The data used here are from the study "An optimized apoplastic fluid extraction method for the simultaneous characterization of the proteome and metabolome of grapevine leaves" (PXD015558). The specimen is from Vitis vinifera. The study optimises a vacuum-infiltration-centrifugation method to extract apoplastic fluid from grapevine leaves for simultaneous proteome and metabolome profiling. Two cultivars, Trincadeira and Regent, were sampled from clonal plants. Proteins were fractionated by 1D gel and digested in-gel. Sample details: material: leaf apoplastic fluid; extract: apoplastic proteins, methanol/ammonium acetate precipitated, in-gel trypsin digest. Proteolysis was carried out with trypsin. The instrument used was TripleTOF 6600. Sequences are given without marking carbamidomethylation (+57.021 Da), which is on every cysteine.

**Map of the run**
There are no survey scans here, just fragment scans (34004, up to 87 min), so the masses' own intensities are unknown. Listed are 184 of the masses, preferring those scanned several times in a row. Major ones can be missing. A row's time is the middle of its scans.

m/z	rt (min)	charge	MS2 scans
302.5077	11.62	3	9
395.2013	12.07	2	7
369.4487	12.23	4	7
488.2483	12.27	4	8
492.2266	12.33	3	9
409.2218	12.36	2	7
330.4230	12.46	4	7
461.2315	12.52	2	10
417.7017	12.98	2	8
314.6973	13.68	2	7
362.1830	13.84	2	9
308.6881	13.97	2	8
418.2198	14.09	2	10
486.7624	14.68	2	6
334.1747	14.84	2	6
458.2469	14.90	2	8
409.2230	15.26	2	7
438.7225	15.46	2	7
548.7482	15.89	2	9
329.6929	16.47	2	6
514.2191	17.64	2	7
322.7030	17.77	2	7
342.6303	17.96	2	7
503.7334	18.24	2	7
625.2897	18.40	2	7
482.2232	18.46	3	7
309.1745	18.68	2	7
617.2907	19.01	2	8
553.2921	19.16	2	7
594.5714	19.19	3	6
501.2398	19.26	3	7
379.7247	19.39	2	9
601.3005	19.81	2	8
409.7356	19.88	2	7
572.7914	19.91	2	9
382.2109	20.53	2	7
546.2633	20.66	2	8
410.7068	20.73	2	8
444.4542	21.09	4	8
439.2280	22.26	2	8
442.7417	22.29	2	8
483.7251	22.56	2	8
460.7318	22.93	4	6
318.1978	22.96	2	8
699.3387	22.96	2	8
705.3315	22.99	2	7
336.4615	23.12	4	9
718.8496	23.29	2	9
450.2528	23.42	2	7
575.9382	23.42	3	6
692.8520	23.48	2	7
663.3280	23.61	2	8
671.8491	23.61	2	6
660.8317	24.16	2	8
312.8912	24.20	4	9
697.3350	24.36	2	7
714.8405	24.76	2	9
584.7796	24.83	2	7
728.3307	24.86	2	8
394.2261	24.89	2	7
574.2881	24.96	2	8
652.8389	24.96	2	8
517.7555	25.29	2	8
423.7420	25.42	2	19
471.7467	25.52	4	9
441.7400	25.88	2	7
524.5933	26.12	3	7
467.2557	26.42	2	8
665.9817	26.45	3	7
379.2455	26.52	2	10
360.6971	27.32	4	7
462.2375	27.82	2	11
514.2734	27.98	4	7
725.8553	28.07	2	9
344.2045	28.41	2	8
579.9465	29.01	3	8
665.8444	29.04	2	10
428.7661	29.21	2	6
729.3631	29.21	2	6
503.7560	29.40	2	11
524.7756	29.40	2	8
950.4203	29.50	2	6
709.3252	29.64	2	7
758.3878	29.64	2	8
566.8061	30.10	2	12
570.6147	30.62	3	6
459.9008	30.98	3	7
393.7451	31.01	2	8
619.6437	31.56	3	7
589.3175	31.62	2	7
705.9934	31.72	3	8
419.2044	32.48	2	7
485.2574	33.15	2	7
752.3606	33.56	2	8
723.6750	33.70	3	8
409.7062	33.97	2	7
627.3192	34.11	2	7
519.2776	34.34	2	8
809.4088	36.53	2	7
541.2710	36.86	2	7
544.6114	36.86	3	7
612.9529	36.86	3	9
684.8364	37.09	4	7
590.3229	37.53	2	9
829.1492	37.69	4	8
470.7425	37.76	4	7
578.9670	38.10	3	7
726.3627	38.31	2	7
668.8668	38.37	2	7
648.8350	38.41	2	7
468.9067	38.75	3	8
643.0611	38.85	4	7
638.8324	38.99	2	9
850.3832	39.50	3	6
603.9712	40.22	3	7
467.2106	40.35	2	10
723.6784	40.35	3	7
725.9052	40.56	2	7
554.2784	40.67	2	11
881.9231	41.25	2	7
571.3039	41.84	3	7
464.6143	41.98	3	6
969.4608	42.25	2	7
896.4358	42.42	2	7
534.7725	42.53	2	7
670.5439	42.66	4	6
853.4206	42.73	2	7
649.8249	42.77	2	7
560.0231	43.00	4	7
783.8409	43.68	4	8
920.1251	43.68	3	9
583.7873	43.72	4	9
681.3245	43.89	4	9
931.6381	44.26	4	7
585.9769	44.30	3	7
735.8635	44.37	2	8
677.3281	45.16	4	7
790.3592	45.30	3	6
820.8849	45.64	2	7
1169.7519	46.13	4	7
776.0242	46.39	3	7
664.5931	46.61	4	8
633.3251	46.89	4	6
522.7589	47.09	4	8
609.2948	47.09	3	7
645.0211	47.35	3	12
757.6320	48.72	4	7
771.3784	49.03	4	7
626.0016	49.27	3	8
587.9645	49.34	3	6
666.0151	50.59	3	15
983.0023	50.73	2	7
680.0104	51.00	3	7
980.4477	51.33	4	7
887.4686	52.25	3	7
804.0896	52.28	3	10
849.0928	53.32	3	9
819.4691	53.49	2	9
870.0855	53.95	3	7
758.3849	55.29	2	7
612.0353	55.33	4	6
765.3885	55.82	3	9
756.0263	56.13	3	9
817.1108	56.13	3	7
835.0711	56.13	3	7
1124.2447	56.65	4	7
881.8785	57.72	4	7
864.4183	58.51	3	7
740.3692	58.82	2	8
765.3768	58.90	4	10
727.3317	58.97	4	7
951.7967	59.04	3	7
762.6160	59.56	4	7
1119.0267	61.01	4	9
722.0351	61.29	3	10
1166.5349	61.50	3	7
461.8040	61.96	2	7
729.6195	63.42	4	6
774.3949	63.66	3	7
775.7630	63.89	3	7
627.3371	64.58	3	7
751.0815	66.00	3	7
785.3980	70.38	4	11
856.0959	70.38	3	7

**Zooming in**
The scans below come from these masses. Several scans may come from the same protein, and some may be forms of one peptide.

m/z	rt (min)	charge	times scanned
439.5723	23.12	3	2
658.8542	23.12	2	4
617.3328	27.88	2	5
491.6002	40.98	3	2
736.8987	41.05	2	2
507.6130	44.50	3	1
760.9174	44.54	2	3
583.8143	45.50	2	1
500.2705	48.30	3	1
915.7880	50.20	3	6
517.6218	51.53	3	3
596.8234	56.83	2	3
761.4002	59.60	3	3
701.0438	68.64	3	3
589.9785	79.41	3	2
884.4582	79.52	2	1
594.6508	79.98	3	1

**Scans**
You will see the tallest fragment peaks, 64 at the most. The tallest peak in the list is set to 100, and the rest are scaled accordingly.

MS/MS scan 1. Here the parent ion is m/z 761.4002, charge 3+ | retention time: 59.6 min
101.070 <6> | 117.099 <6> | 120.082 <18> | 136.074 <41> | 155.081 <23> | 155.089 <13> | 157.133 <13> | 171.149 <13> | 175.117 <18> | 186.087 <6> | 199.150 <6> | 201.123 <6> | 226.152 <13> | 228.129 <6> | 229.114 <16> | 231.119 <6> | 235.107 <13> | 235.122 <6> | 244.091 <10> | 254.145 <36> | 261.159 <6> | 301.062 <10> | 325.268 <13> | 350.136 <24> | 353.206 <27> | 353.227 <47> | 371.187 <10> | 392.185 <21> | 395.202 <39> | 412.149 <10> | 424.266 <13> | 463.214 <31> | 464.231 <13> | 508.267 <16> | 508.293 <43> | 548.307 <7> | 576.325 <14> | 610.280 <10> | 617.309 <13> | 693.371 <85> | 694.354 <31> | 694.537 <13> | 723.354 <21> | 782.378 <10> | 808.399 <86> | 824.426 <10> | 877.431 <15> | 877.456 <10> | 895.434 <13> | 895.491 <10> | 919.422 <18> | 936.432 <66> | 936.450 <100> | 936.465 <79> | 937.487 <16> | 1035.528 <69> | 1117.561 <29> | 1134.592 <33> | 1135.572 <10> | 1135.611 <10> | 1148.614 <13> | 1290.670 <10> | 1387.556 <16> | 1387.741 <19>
What each peak is: 101.070 [Imm-Q], 120.082 [Imm-F], 136.074 [Imm-Y], 155.081 [int PG], 175.117 [y1], 186.087 [int GQ], 201.123 [a2], 229.114 [b2], 235.107 [int YA], 244.091 [int QD], 254.145 [int PGV], 261.159 [int LF], 350.136 [int DYA], 392.185 [b3], 395.202 [y3], 463.214 [b4], 508.293 [y4], 548.307 [a5], 576.325 [b5], 617.309 [y11^2+], 693.371 [y6], 694.354 [y13^2+], 723.354 [b6], 808.399 [y7], 824.426 [b7], 877.456 [b8-H2O], 895.434 [b8], 919.422 [y8-NH3], 936.450 [y8], 937.487 [y18-NH3^2+], 1035.528 [y9], 1117.561 [y10-NH3], 1134.592 [y10], 1135.611 [y10 iso1], 1148.614 [b11], 1290.670 [y12], 1387.741 [y13]
Ranking:
1. LDYALFTAPGVVVQDGQLGYR, probability 99%

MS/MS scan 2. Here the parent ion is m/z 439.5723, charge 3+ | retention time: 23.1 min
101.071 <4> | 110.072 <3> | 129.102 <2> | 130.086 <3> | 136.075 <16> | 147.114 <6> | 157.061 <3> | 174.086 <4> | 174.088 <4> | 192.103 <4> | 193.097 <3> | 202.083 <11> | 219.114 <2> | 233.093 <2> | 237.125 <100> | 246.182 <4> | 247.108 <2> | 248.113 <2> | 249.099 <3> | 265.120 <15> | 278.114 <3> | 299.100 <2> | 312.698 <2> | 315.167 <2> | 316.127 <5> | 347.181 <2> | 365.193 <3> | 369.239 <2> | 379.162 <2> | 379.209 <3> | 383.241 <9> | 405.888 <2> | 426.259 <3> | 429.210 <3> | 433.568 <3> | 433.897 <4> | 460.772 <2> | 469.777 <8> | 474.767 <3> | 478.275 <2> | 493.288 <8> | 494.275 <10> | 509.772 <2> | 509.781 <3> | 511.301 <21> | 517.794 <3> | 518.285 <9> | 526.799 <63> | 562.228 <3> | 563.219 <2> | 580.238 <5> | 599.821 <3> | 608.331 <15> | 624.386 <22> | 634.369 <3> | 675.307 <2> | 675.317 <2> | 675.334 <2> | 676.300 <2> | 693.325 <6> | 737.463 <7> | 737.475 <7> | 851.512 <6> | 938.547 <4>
What each peak is: 101.071 [Imm-Q], 110.072 [Imm-H], 129.102 [y1-H2O], 130.086 [y1-NH3], 136.075 [Imm-Y], 147.114 [y1], 174.088 [int NS-CO], 202.083 [int NS], 237.125 [a2], 246.182 [y2], 247.108 [b2-H2O], 265.120 [b2], 278.114 [int YN], 312.698 [y5^2+], 315.167 [int SNL], 316.127 [int NSN], 365.193 [int QHV], 369.239 [y6^2+], 379.162 [b3], 379.209 [int IQH], 383.241 [y3], 405.888 [y10^3+], 426.259 [y7^2+], 429.210 [int NSNL], 433.568 [prec-H2O^3+], 433.897 [prec-NH3^3+], 460.772 [y8-H2O^2+], 469.777 [y8^2+], 478.275 [int IQHV], 493.288 [y4-H2O], 494.275 [y4-NH3], 511.301 [y4], 517.794 [y9-H2O^2+], 518.285 [y9-NH3^2+], 526.799 [y9^2+], 562.228 [b5-H2O], 563.219 [b5-NH3], 580.238 [b5], 599.821 [y10-NH3^2+], 608.331 [y10^2+], 624.386 [y5], 675.307 [b6-H2O], 676.300 [b6-NH3], 693.325 [b6], 737.463 [y6], 851.512 [y7], 938.547 [y8]
Ranking:
1. TYNSNLIQHVK, probability 99%

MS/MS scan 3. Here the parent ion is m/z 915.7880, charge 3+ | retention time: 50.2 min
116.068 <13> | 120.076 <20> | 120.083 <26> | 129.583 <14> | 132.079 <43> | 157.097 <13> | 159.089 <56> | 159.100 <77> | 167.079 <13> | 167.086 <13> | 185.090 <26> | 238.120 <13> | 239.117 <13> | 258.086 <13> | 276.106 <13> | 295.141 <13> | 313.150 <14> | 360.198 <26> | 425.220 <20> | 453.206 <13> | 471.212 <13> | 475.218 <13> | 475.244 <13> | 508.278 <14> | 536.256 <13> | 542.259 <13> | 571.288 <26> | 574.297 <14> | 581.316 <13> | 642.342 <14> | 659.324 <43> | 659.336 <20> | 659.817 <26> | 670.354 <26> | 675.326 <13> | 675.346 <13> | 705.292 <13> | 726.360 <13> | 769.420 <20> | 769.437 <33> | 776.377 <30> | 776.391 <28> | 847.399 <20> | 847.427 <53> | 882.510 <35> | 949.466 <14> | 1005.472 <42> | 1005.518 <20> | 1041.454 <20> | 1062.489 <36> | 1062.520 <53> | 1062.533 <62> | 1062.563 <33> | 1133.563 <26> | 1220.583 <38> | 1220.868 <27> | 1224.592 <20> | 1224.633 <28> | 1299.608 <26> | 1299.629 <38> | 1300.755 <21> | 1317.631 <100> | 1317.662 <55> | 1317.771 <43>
What each peak is: 157.097 [int PS-CO], 159.089 [Imm-W], 167.079 [int PS-H2O], 185.090 [int PS], 238.120 [y4^2+], 313.150 [int PSAG], 360.198 [y3], 425.220 [b6-H2O], 475.218 [y4], 571.288 [b7], 574.297 [y5], 659.324 [y14^2+], 659.817 [y14^2+ iso1], 670.354 [b8], 675.346 [y6], 769.420 [b9], 776.391 [y7], 847.427 [y8], 882.510 [b10], 1005.518 [y10], 1062.520 [y11], 1133.563 [y12], 1220.583 [y13], 1224.633 [b14-H2O], 1299.629 [y14-H2O], 1317.631 [y14]
Ranking:
1. AGGGSLQVVISESGWPSAGGTATTVDNAR, probability 99%

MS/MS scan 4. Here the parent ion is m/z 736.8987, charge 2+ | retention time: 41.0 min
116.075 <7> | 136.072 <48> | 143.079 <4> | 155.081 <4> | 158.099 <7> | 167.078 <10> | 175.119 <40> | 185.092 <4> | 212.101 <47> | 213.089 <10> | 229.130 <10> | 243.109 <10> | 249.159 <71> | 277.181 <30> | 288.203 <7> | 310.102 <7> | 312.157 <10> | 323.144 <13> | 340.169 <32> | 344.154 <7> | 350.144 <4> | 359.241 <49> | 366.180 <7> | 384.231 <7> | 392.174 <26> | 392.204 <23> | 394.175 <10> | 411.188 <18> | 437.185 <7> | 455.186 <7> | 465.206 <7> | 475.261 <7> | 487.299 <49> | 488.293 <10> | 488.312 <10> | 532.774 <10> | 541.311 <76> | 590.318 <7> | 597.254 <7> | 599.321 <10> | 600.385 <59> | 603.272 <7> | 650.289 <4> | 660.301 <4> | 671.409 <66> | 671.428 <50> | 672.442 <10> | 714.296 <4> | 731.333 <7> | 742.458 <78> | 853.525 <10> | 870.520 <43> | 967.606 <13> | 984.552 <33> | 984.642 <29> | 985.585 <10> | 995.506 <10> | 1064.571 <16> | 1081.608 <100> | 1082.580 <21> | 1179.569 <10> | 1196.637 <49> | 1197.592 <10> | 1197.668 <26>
What each peak is: 143.079 [int AA], 175.119 [y1], 185.092 [int DP-CO], 212.101 [int PN], 213.089 [int DP], 243.109 [int NQ], 249.159 [a2], 288.203 [y2], 359.241 [y3], 384.231 [int QAAL], 455.186 [int DPNQ], 487.299 [y4], 541.311 [y10^2+], 590.318 [y11-NH3^2+], 600.385 [y5], 603.272 [b5], 671.428 [y6], 672.442 [y6 iso1], 731.333 [b6], 742.458 [y7], 870.520 [y8], 984.552 [y9], 1064.571 [y10-NH3], 1081.608 [y10], 1196.637 [y11]
Ranking:
1. LYDPNQAALQALR, probability 99%

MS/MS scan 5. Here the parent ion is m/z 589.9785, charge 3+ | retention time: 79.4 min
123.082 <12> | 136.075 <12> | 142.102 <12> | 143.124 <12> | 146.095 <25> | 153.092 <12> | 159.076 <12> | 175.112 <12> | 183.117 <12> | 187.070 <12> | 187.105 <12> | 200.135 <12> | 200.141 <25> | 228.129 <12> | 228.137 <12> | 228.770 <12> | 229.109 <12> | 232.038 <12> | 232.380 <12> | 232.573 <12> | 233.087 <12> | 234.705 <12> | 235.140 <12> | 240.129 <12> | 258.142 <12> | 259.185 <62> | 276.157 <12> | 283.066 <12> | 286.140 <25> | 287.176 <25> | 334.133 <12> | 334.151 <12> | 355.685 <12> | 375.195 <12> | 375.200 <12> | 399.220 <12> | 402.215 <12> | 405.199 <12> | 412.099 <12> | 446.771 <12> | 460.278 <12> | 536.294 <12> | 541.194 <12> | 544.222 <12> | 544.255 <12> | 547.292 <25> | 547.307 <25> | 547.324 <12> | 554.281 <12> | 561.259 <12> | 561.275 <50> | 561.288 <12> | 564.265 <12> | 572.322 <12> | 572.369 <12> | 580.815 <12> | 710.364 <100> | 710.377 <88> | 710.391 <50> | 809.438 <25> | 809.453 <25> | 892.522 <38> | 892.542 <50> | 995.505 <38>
What each peak is: 136.075 [Imm-Y], 200.141 [a2], 228.137 [b2], 258.142 [y2-H2O], 276.157 [y2], 286.140 [int DAV], 355.685 [y6^2+], 375.200 [b3], 399.220 [int DAVL], 460.278 [y4], 544.255 [b5-NH3], 547.307 [y5], 561.259 [b5], 710.377 [y6], 809.438 [y7], 995.505 [y9]
Ranking:
1. NLFDAVLDAVYSALEK, probability 99%

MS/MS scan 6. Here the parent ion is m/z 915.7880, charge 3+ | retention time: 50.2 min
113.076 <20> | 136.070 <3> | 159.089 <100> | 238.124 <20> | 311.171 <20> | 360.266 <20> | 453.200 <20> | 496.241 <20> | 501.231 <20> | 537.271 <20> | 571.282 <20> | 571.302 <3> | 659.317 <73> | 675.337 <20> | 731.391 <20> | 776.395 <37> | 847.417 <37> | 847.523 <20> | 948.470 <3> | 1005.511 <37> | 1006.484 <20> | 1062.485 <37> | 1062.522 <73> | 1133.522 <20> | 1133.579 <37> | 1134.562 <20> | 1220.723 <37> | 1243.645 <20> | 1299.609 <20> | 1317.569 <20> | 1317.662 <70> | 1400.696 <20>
The same precursor as scan 3 and at about the same time. The peaks in common include scan 3's y4^2+, y6, y7, y8, y10, y11, y12 and y14^2+.
What each peak is: 159.089 [Imm-W], 238.124 [y4^2+], 571.282 [b7], 659.317 [y14^2+], 675.337 [y6], 776.395 [y7], 847.417 [y8], 948.470 [y9], 1005.511 [y10], 1062.522 [y11], 1133.579 [y12], 1243.645 [y25-NH3^2+], 1299.609 [y14-H2O], 1317.662 [y14]
Ranking:
1. AGGGSLQVVISESGWPSAGGTATTVDNAR, probability 90%

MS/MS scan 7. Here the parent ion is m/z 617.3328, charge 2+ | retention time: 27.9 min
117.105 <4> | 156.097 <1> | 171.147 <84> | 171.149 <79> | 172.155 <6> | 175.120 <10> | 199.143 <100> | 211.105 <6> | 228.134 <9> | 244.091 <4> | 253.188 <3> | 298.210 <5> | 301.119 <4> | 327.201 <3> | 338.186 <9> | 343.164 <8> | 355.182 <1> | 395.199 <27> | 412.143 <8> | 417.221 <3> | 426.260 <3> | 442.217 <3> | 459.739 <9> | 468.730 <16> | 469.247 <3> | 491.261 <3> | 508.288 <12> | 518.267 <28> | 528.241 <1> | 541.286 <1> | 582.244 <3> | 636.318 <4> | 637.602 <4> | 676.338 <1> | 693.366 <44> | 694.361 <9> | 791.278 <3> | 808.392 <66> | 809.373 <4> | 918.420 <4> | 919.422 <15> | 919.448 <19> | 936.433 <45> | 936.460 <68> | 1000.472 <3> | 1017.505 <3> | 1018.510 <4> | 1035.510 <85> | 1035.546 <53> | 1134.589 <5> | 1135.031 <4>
Against scan 1, the neutral mass is about 1048.53 Da lighter. The peaks in common include that scan's y1, y3, y4, y6, y7, y8, y9 and y10.
What each peak is: 171.149 [a2], 172.155 [a2 iso1], 175.120 [y1], 199.143 [b2], 228.134 [int VQ], 244.091 [int QD], 298.210 [b3], 327.201 [int VVQ], 338.186 [y2], 343.164 [int VQD], 395.199 [y3], 426.260 [b4], 459.739 [y8-H2O^2+], 468.730 [y8^2+], 491.261 [y4-NH3], 508.288 [y4], 518.267 [y9^2+], 541.286 [b5], 676.338 [y6-NH3], 693.366 [y6], 694.361 [y6 iso1], 808.392 [y7], 918.420 [y8-H2O], 919.422 [y8-NH3], 936.460 [y8], 1017.505 [y9-H2O], 1018.510 [y9-NH3], 1035.510 [y9], 1134.589 [y10]
Ranking:
1. VVVQDGQLGYR, probability 99%

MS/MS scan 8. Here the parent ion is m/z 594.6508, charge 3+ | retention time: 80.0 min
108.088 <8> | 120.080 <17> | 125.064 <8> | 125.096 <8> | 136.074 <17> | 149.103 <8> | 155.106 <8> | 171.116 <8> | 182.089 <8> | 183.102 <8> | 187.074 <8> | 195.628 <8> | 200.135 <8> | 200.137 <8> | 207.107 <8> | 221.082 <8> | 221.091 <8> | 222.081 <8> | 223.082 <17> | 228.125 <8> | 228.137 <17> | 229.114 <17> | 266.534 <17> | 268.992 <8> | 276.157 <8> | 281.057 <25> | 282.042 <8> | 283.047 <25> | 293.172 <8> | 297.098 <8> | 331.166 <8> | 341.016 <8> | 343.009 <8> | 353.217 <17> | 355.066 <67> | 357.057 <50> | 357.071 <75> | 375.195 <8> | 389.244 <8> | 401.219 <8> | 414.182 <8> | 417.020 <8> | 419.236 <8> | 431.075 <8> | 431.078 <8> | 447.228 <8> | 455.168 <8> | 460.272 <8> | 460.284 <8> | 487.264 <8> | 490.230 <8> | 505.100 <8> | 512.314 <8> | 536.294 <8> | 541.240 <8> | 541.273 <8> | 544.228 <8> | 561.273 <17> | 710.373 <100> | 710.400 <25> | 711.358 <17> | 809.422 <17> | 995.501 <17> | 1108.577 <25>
What each peak is: 120.080 [Imm-F], 136.074 [Imm-Y], 200.137 [a2], 228.137 [b2], 276.157 [y2], 375.195 [b3], 389.244 [y3], 447.228 [int LFDA], 460.272 [y4], 490.230 [b4], 544.228 [b5-NH3], 561.273 [b5], 710.373 [y6], 809.422 [y7], 995.501 [y9], 1108.577 [y10]
Ranking:
1. NLFDAILDAVYSALEK, probability 99%

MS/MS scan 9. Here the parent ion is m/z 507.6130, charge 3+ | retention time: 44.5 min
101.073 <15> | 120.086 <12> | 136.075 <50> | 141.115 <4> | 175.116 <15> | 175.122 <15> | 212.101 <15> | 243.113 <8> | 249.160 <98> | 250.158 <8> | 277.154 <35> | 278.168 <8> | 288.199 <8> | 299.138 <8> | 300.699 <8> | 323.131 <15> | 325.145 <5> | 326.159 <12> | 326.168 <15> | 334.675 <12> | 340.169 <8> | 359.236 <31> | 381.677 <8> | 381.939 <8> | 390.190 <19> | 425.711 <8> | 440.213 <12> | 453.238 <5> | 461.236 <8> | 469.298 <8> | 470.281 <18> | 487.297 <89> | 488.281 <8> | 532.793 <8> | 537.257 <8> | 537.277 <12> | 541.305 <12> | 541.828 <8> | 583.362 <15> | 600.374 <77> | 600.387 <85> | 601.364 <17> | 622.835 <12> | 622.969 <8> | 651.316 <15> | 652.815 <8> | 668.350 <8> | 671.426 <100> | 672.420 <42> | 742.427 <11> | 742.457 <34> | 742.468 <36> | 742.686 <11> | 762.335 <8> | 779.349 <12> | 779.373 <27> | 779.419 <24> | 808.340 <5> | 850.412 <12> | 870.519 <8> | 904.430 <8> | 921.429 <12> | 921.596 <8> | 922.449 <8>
What each peak is: 101.073 [Imm-Q], 136.075 [Imm-Y], 175.116 [y1], 212.101 [int PN], 243.113 [int NQ], 249.160 [a2], 277.154 [b2], 288.199 [y2], 300.699 [y5^2+], 359.236 [y3], 440.213 [b3], 470.281 [y4-NH3], 487.297 [y4], 532.793 [y10-NH3^2+], 537.277 [b4], 541.305 [y10^2+], 583.362 [y5-NH3], 600.387 [y5], 622.835 [y11^2+], 651.316 [b5], 671.426 [y6], 672.420 [y6 iso1], 742.457 [y7], 762.335 [b6-NH3], 779.373 [b6], 850.412 [b7], 870.519 [y8], 904.430 [b8-NH3], 921.429 [b8]
Ranking:
1. LYYPNQAALQALR, probability 99%

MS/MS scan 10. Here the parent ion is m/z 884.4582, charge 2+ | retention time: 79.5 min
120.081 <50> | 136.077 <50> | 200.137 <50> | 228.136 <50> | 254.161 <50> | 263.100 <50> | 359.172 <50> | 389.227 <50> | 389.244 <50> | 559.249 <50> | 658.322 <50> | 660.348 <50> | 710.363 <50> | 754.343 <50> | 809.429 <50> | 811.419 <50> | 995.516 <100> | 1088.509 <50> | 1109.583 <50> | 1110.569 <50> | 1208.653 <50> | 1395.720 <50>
The same neutral mass as scan 5, at another charge and at about the same time. Shared peaks include that scan's b2, y6, y7 and y9.
What each peak is: 120.081 [Imm-F], 136.077 [Imm-Y], 200.137 [a2], 228.136 [b2], 389.244 [y3], 660.348 [b6], 710.363 [y6], 809.429 [y7], 995.516 [y9]
Ranking:
1. NLFDAVLDAVYSALEK, probability 90%

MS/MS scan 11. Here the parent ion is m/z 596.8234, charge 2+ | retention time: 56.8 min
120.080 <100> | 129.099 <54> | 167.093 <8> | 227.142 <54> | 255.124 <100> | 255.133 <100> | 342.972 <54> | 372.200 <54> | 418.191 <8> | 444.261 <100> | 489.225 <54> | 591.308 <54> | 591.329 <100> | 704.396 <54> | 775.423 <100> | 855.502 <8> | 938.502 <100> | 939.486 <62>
What each peak is: 120.080 [Imm-F], 227.142 [a2], 255.133 [b2], 418.191 [b3], 444.261 [y4], 489.225 [b4], 591.329 [y5], 704.396 [y6], 775.423 [y7], 938.502 [y8]
Ranking:
1. [Delta:H(2)C(2)]-LDYALFTAPR, probability 90%

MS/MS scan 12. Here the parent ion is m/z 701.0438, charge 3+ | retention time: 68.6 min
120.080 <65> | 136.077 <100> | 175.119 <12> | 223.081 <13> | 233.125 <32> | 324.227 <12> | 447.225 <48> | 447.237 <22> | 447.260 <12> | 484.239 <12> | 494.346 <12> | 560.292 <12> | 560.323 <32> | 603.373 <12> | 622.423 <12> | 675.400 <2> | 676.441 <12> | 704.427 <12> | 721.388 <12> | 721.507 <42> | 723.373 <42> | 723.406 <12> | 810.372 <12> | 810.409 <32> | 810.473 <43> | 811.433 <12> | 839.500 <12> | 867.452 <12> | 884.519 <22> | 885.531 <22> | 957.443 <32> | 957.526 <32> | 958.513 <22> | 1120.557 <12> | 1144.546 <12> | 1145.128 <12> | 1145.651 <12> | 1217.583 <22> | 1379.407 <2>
What each peak is: 120.080 [Imm-F], 136.077 [Imm-Y], 175.119 [y1], 324.227 [int PLL], 447.225 [y4], 494.346 [b5], 560.323 [y5], 704.427 [b7-NH3], 723.373 [y6], 810.409 [y7], 884.519 [b8], 885.531 [b8 iso1], 957.443 [y8], 958.513 [y16-NH3^2+], 1120.557 [y9], 1217.583 [y10]
Ranking:
1. APLLVNLYPYFSYIGNTR, probability 99%

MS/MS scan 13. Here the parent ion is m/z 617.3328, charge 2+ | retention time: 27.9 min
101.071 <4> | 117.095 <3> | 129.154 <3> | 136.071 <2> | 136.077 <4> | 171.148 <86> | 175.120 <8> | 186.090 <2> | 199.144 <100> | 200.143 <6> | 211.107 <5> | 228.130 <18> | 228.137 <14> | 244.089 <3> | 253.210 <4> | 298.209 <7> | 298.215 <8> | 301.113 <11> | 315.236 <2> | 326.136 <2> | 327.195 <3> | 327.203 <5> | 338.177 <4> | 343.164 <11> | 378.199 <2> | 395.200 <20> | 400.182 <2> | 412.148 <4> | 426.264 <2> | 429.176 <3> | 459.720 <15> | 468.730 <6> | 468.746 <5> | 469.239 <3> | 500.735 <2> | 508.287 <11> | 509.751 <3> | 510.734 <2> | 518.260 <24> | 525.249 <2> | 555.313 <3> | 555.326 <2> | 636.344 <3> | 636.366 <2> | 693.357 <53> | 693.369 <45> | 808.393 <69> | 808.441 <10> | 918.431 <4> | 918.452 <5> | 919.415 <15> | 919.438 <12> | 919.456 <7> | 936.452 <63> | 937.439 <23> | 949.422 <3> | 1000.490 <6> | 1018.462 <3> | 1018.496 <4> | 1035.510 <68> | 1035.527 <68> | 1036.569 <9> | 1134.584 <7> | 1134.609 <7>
Same precursor as scan 7 and at about the same time. Shared peaks include scan 7's y4, y6, y7, y8, y8^2+, y9, y9^2+ and y10.
What each peak is: 101.071 [Imm-Q], 136.077 [Imm-Y], 171.148 [a2], 175.120 [y1], 186.090 [int GQ], 199.144 [b2], 200.143 [int VQ-CO], 228.137 [int VQ], 244.089 [int QD], 298.215 [b3], 301.113 [int QDG], 327.203 [int VVQ], 338.177 [y2], 343.164 [int VQD], 395.200 [y3], 400.182 [int VQDG], 426.264 [b4], 429.176 [int QDGQ], 459.720 [y8-H2O^2+], 468.730 [y8^2+], 469.239 [y8^2+ iso1], 508.287 [y4], 509.751 [y9-NH3^2+], 518.260 [y9^2+], 636.344 [y5], 693.369 [y6], 808.393 [y7], 918.452 [y8-H2O], 919.438 [y8-NH3], 936.452 [y8], 1018.496 [y9-NH3], 1035.527 [y9], 1134.584 [y10]
Ranking:
1. VVVQDGQLGYR, probability 99%

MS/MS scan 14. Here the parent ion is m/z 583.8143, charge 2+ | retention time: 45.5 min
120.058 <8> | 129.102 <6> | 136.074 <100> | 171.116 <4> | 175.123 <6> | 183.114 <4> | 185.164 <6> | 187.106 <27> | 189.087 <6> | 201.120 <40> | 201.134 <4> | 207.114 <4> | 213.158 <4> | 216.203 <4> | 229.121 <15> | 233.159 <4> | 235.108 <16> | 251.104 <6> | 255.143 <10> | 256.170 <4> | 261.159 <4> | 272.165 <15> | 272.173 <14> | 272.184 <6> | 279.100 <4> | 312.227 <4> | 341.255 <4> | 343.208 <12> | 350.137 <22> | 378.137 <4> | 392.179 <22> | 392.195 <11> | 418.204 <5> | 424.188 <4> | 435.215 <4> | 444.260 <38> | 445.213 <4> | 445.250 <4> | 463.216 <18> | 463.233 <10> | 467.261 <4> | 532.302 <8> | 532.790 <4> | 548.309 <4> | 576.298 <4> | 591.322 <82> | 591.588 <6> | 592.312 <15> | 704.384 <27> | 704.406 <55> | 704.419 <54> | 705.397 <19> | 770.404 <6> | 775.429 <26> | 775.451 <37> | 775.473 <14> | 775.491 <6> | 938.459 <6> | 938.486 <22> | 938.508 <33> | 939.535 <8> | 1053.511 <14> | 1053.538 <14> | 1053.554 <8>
Against scan 11, this peptide measures about 26.02 Da lighter. The peaks in common include that scan's y4, y5, y6 and y8. Moved by the same mass: that scan's b2 to 229.121, b3 to 392.179, b4 to 463.216.
What each peak is: 136.074 [Imm-Y], 175.123 [y1], 201.120 [a2], 207.114 [int YA-CO], 229.121 [b2], 235.108 [int YA], 251.104 [int DY-CO], 255.143 [y2-NH3], 261.159 [int LF], 272.173 [y2], 279.100 [int DY], 343.208 [y3], 350.137 [int DYA], 392.179 [b3], 444.260 [y4], 445.213 [b4-H2O], 463.216 [b4], 548.309 [a5], 576.298 [b5], 591.322 [y5], 704.406 [y6], 705.397 [y6 iso1], 775.451 [y7], 938.508 [y8], 1053.538 [y9]
Ranking:
1. LDYALFTAPR, probability 99%

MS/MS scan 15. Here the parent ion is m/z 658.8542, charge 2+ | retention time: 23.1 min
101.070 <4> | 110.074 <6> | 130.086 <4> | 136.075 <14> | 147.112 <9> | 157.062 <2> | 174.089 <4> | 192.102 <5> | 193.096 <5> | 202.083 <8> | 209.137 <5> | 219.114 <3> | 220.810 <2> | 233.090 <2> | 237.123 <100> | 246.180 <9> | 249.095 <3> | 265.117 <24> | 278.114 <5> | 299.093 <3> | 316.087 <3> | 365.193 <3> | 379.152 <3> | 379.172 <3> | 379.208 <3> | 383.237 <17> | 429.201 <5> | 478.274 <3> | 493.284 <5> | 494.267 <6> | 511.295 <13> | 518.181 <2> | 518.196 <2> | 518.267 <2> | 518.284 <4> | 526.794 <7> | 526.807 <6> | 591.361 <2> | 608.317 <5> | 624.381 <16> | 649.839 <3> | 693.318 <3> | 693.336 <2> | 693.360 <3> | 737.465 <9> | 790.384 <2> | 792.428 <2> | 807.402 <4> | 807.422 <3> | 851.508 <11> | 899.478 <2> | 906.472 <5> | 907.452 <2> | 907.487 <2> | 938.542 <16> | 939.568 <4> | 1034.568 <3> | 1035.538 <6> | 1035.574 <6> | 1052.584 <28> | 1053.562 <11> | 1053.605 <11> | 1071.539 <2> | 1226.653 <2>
Same neutral mass as scan 2, at another charge and at about the same time. Shared peaks include scan 2's y3, y4, y5, y6, y7, y8, y9^2+ and y10^2+.
What each peak is: 101.070 [Imm-Q], 110.074 [Imm-H], 130.086 [y1-NH3], 136.075 [Imm-Y], 147.112 [y1], 174.089 [int NS-CO], 202.083 [int NS], 237.123 [a2], 246.180 [y2], 265.117 [b2], 278.114 [int YN], 365.193 [int QHV], 379.152 [b3], 379.208 [int IQH], 383.237 [y3], 429.201 [int NSNL], 478.274 [int IQHV], 493.284 [y4-H2O], 494.267 [y4-NH3], 511.295 [y4], 518.284 [y9-NH3^2+], 526.794 [y9^2+], 608.317 [y10^2+], 624.381 [y5], 649.839 [prec-H2O^2+], 693.318 [b6], 737.465 [y6], 851.508 [y7], 938.542 [y8], 1034.568 [y9-H2O], 1035.574 [y9-NH3], 1052.584 [y9], 1071.539 [b9]
Ranking:
1. TYNSNLIQHVK, probability 99%

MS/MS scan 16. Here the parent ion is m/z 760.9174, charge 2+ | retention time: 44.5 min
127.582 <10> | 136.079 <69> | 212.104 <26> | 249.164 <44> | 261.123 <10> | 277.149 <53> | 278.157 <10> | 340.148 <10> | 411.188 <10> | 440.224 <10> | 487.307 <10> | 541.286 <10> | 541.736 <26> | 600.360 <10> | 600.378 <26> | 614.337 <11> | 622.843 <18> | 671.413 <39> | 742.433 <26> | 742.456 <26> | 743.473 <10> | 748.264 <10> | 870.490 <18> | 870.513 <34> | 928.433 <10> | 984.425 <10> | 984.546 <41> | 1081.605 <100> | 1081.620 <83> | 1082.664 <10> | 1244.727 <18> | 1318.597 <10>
The same neutral mass as scan 9, at another charge and at about the same time. Recurring here: scan 9's b2, b3, y4, y5, y6, y7, y8 and y11^2+.
What each peak is: 212.104 [int PN], 249.164 [a2], 261.123 [int YP], 277.149 [b2], 278.157 [b2 iso1], 440.224 [b3], 487.307 [y4], 600.378 [y5], 614.337 [y11-NH3^2+], 622.843 [y11^2+], 671.413 [y6], 742.456 [y7], 870.513 [y8], 984.546 [y9], 1081.605 [y10]
Ranking:
1. LYYPNQAALQALR, probability 99%

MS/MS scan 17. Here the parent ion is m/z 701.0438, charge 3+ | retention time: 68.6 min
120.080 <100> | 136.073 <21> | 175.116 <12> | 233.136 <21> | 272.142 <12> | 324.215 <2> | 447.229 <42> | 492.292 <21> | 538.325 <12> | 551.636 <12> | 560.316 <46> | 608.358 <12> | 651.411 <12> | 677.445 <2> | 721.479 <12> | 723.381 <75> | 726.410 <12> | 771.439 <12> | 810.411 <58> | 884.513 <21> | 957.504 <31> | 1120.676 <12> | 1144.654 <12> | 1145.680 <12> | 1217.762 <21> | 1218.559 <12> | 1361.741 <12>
Same precursor as scan 12 and at about the same time. Shared peaks include scan 12's b8, y1, y4, y5, y6 and y7.
What each peak is: 120.080 [Imm-F], 136.073 [Imm-Y], 175.116 [y1], 272.142 [y5-NH3^2+], 447.229 [y4], 560.316 [y5], 608.358 [b6], 721.479 [b7], 723.381 [y6], 810.411 [y7], 884.513 [b8], 957.504 [y8], 1144.654 [b10], 1361.741 [b12-NH3]
Ranking:
1. APLLVNLYPYFSYIGNTR, probability 99%

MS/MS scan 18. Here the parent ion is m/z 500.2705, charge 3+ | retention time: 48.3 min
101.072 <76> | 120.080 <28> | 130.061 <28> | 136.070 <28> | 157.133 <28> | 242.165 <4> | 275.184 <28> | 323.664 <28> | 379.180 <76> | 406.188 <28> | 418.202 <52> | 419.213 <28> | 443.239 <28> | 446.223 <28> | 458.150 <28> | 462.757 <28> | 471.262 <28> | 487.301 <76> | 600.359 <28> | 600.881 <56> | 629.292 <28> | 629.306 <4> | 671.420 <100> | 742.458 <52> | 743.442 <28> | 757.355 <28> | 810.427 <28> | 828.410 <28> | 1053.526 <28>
Against scan 4, this peptide measures about 26.01 Da heavier. Shared peaks include that scan's y4, y6 and y7. Shifted by that mass: scan 4's b5 to 629.292, b6 to 757.355.
What each peak is: 101.072 [Imm-Q], 418.202 [b3], 419.213 [b3 iso1], 487.301 [y4], 629.292 [b5], 671.420 [y6], 742.458 [y7], 757.355 [b6]
Ranking:
1. [Delta:H(2)C(2)]-LYDPNQAALQALR, probability 90%

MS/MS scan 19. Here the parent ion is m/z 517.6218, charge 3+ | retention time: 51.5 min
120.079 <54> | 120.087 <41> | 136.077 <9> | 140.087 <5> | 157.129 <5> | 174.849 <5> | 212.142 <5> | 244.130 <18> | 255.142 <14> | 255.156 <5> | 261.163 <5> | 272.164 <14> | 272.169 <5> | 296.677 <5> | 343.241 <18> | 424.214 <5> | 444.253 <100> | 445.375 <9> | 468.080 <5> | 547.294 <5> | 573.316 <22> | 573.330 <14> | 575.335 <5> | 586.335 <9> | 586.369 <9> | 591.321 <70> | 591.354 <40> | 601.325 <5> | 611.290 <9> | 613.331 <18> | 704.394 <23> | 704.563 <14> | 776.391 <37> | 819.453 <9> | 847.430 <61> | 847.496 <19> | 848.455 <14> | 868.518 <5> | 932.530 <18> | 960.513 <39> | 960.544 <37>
Against scan 14, this peptide measures about 384.23 Da heavier. The peaks in common include scan 14's y2, y4, y5 and y6. Moved by the same mass: scan 14's b3 to 776.391 (b6 here), b4 to 847.430 (b7 here), b5 to 960.513 (b8 here).
What each peak is: 120.079 [Imm-F], 136.077 [Imm-Y], 255.142 [y2-NH3], 272.169 [y2], 424.214 [b7^2+], 444.253 [y4], 573.316 [y5-H2O], 591.321 [y5], 613.331 [b5], 704.394 [y6], 776.391 [b6], 847.430 [b7], 960.513 [b8]
Ranking:
1. DIRLDYALFTAPR, probability 90%

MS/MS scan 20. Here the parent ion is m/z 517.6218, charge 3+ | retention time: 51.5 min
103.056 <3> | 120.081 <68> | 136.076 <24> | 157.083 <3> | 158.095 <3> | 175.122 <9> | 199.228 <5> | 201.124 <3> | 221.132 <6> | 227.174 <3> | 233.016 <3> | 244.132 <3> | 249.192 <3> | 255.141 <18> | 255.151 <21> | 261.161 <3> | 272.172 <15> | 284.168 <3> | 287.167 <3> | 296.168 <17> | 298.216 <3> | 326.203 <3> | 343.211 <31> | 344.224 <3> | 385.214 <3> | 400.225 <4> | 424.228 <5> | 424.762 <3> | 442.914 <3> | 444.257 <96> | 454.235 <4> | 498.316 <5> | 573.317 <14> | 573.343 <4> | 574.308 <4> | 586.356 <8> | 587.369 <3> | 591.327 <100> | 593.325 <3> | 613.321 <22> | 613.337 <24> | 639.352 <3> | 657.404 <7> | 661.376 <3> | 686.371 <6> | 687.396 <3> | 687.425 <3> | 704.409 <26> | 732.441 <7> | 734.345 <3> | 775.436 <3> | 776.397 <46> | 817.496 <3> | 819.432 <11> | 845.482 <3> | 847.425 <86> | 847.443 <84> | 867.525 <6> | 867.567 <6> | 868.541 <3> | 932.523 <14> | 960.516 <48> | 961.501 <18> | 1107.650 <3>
Same precursor as scan 19 and at about the same time. Shared peaks include that scan's b5, b6, b7, b8, y2, y4, y5 and y6.
What each peak is: 120.081 [Imm-F], 136.076 [Imm-Y], 158.095 [y1-NH3], 175.122 [y1], 201.124 [a2], 255.141 [y2-NH3], 261.161 [int LF], 272.172 [y2], 287.167 [y5-H2O^2+], 296.168 [y5^2+], 343.211 [y3], 385.214 [b3], 424.228 [b7^2+], 444.257 [y4], 498.316 [b4], 573.317 [y5-H2O], 574.308 [y5-NH3], 591.327 [y5], 613.337 [b5], 687.396 [y6-NH3], 704.409 [y6], 775.436 [y7], 776.397 [b6], 819.432 [a7], 847.425 [b7], 932.523 [a8], 960.516 [b8]
Ranking:
1. DIRLDYALFTAPR, probability 90%

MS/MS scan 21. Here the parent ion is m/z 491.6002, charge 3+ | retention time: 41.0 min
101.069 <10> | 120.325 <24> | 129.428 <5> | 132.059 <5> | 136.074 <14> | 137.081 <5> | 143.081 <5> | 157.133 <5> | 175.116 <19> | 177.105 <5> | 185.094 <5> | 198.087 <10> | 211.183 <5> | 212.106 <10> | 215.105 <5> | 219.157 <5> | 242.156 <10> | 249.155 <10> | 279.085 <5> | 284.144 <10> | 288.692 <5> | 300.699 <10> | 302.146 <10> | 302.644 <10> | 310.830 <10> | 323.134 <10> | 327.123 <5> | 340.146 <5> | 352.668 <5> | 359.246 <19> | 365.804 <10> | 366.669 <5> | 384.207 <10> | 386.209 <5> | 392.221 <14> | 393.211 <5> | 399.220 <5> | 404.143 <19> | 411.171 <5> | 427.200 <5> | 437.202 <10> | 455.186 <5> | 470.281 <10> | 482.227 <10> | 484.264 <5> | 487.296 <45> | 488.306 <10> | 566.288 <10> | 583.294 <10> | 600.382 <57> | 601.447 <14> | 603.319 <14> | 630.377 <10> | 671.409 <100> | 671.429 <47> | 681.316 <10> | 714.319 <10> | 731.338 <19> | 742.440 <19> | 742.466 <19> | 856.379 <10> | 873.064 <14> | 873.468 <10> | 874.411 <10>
The same neutral mass as scan 4, at another charge and at about the same time. Shared peaks include scan 4's b6, y1, y3, y4, y5, y6 and y7.
What each peak is: 101.069 [Imm-Q], 136.074 [Imm-Y], 175.116 [y1], 249.155 [a2], 300.699 [y5^2+], 359.246 [y3], 455.186 [int DPNQ], 470.281 [y4-NH3], 484.264 [y9-NH3^2+], 487.296 [y4], 488.306 [y4 iso1], 600.382 [y5], 671.429 [y6], 714.319 [b6-NH3], 731.338 [b6], 742.466 [y7], 856.379 [b8-NH3]
Ranking:
1. LYDPNQAALQALR, probability 99%

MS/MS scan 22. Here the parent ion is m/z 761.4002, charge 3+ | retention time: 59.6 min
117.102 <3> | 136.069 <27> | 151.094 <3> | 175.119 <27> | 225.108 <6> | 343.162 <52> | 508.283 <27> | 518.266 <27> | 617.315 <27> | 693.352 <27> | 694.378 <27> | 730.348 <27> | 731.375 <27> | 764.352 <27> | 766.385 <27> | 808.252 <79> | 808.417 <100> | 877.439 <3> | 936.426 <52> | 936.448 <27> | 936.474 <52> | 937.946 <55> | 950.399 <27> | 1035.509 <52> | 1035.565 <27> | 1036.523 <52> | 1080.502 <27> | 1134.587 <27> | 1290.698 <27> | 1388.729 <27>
The same precursor as scan 1 and at about the same time. Recurring here: that scan's y1, y4, y7, y8, y9, y10, y11^2+ and y12.
What each peak is: 175.119 [y1], 343.162 [int VQD], 508.283 [y4], 518.266 [y9^2+], 617.315 [y11^2+], 693.352 [y6], 694.378 [y13^2+], 808.417 [y7], 877.439 [b8-H2O], 936.448 [y8], 1035.509 [y9], 1036.523 [y9 iso1], 1134.587 [y10], 1290.698 [y12]
Ranking:
1. LDYALFTAPGVVVQDGQLGYR, probability 99%

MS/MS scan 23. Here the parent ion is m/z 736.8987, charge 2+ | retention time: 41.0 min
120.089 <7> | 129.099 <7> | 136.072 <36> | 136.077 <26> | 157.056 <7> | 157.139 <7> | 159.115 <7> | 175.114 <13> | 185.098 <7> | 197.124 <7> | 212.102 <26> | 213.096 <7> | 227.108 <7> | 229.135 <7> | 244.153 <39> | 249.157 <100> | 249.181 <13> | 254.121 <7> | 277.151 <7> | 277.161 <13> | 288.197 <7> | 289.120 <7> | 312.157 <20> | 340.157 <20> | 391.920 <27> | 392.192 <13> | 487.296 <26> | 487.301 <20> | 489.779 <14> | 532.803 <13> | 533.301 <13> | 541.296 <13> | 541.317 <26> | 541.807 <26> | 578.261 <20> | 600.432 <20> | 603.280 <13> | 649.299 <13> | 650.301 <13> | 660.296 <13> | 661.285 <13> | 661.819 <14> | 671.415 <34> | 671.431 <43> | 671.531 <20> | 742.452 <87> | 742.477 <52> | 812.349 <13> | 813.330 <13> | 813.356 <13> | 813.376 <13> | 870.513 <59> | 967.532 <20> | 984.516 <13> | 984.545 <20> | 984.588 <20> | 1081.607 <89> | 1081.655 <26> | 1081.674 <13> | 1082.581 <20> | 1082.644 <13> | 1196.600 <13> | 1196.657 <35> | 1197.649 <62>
Same precursor as scan 4 and at about the same time. Recurring here: scan 4's y4, y6, y7, y8, y9, y10, y10^2+ and y11.
What each peak is: 136.077 [Imm-Y], 175.114 [y1], 212.102 [int PN], 249.157 [a2], 277.151 [b2], 288.197 [y2], 340.157 [int PNQ], 392.192 [b3], 487.301 [y4], 532.803 [y10-NH3^2+], 533.301 [y10-NH3^2+ iso1], 541.317 [y10^2+], 603.280 [b5], 671.415 [y6], 742.452 [y7], 870.513 [y8], 967.532 [y9-NH3], 984.545 [y9], 1081.607 [y10], 1196.657 [y11]
Ranking:
1. LYDPNQAALQALR, probability 99%

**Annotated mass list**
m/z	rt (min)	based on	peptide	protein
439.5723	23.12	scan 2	TYNSNLIQHVK	glucan endo-1,3-beta-D-glucosidase (A0A438I669)
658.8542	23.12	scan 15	TYNSNLIQHVK	glucan endo-1,3-beta-D-glucosidase (A0A438I669)
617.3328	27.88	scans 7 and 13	VVVQDGQLGYR	glucan endo-1,3-beta-D-glucosidase (A0A438I669)
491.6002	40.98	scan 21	LYDPNQAALQALR	a variant or close relative of glucan endo-1,3-beta-D-glucosidase (A0A438I669)
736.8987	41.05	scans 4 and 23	LYDPNQAALQALR	a variant or close relative of glucan endo-1,3-beta-D-glucosidase (A0A438I669)
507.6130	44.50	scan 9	LYYPNQAALQALR	glucan endo-1,3-beta-D-glucosidase (A0A438I669)
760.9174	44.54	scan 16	LYYPNQAALQALR	glucan endo-1,3-beta-D-glucosidase (A0A438I669)
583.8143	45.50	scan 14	LDYALFTAPR	glucan endo-1,3-beta-D-glucosidase (A0A438I669)
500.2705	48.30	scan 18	[Delta:H(2)C(2)]-LYDPNQAALQALR	a variant or close relative of glucan endo-1,3-beta-D-glucosidase (A0A438I669)
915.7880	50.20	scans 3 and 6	AGGGSLQVVISESGWPSAGGTATTVDNAR	glucan endo-1,3-beta-D-glucosidase (A0A438I669)
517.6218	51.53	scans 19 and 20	DIRLDYALFTAPR	glucan endo-1,3-beta-D-glucosidase (A0A438I669)
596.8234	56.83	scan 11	[Delta:H(2)C(2)]-LDYALFTAPR	glucan endo-1,3-beta-D-glucosidase (A0A438I669)
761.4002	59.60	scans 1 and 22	LDYALFTAPGVVVQDGQLGYR	a variant or close relative of glucan endo-1,3-beta-D-glucosidase (A0A438I669)
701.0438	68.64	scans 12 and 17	APLLVNLYPYFSYIGNTR	glucan endo-1,3-beta-D-glucosidase (A0A438I669)
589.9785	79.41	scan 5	NLFDAVLDAVYSALEK	glucan endo-1,3-beta-D-glucosidase (A0A438I669)
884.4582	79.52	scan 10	NLFDAVLDAVYSALEK	glucan endo-1,3-beta-D-glucosidase (A0A438I669)
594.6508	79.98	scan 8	NLFDAILDAVYSALEK	a variant or close relative of glucan endo-1,3-beta-D-glucosidase (A0A438I669)

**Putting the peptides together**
- Scans 1, 2, 3, 4, 5, 6, 7, 8, 9, 10, 11, 12, 13, 14, 15, 16, 17, 18, 19, 20, 21, 22 and 23: 11 peptides of glucan endo-1,3-beta-D-glucosidase (GNS1_6, A0A438I669) or of its close relatives.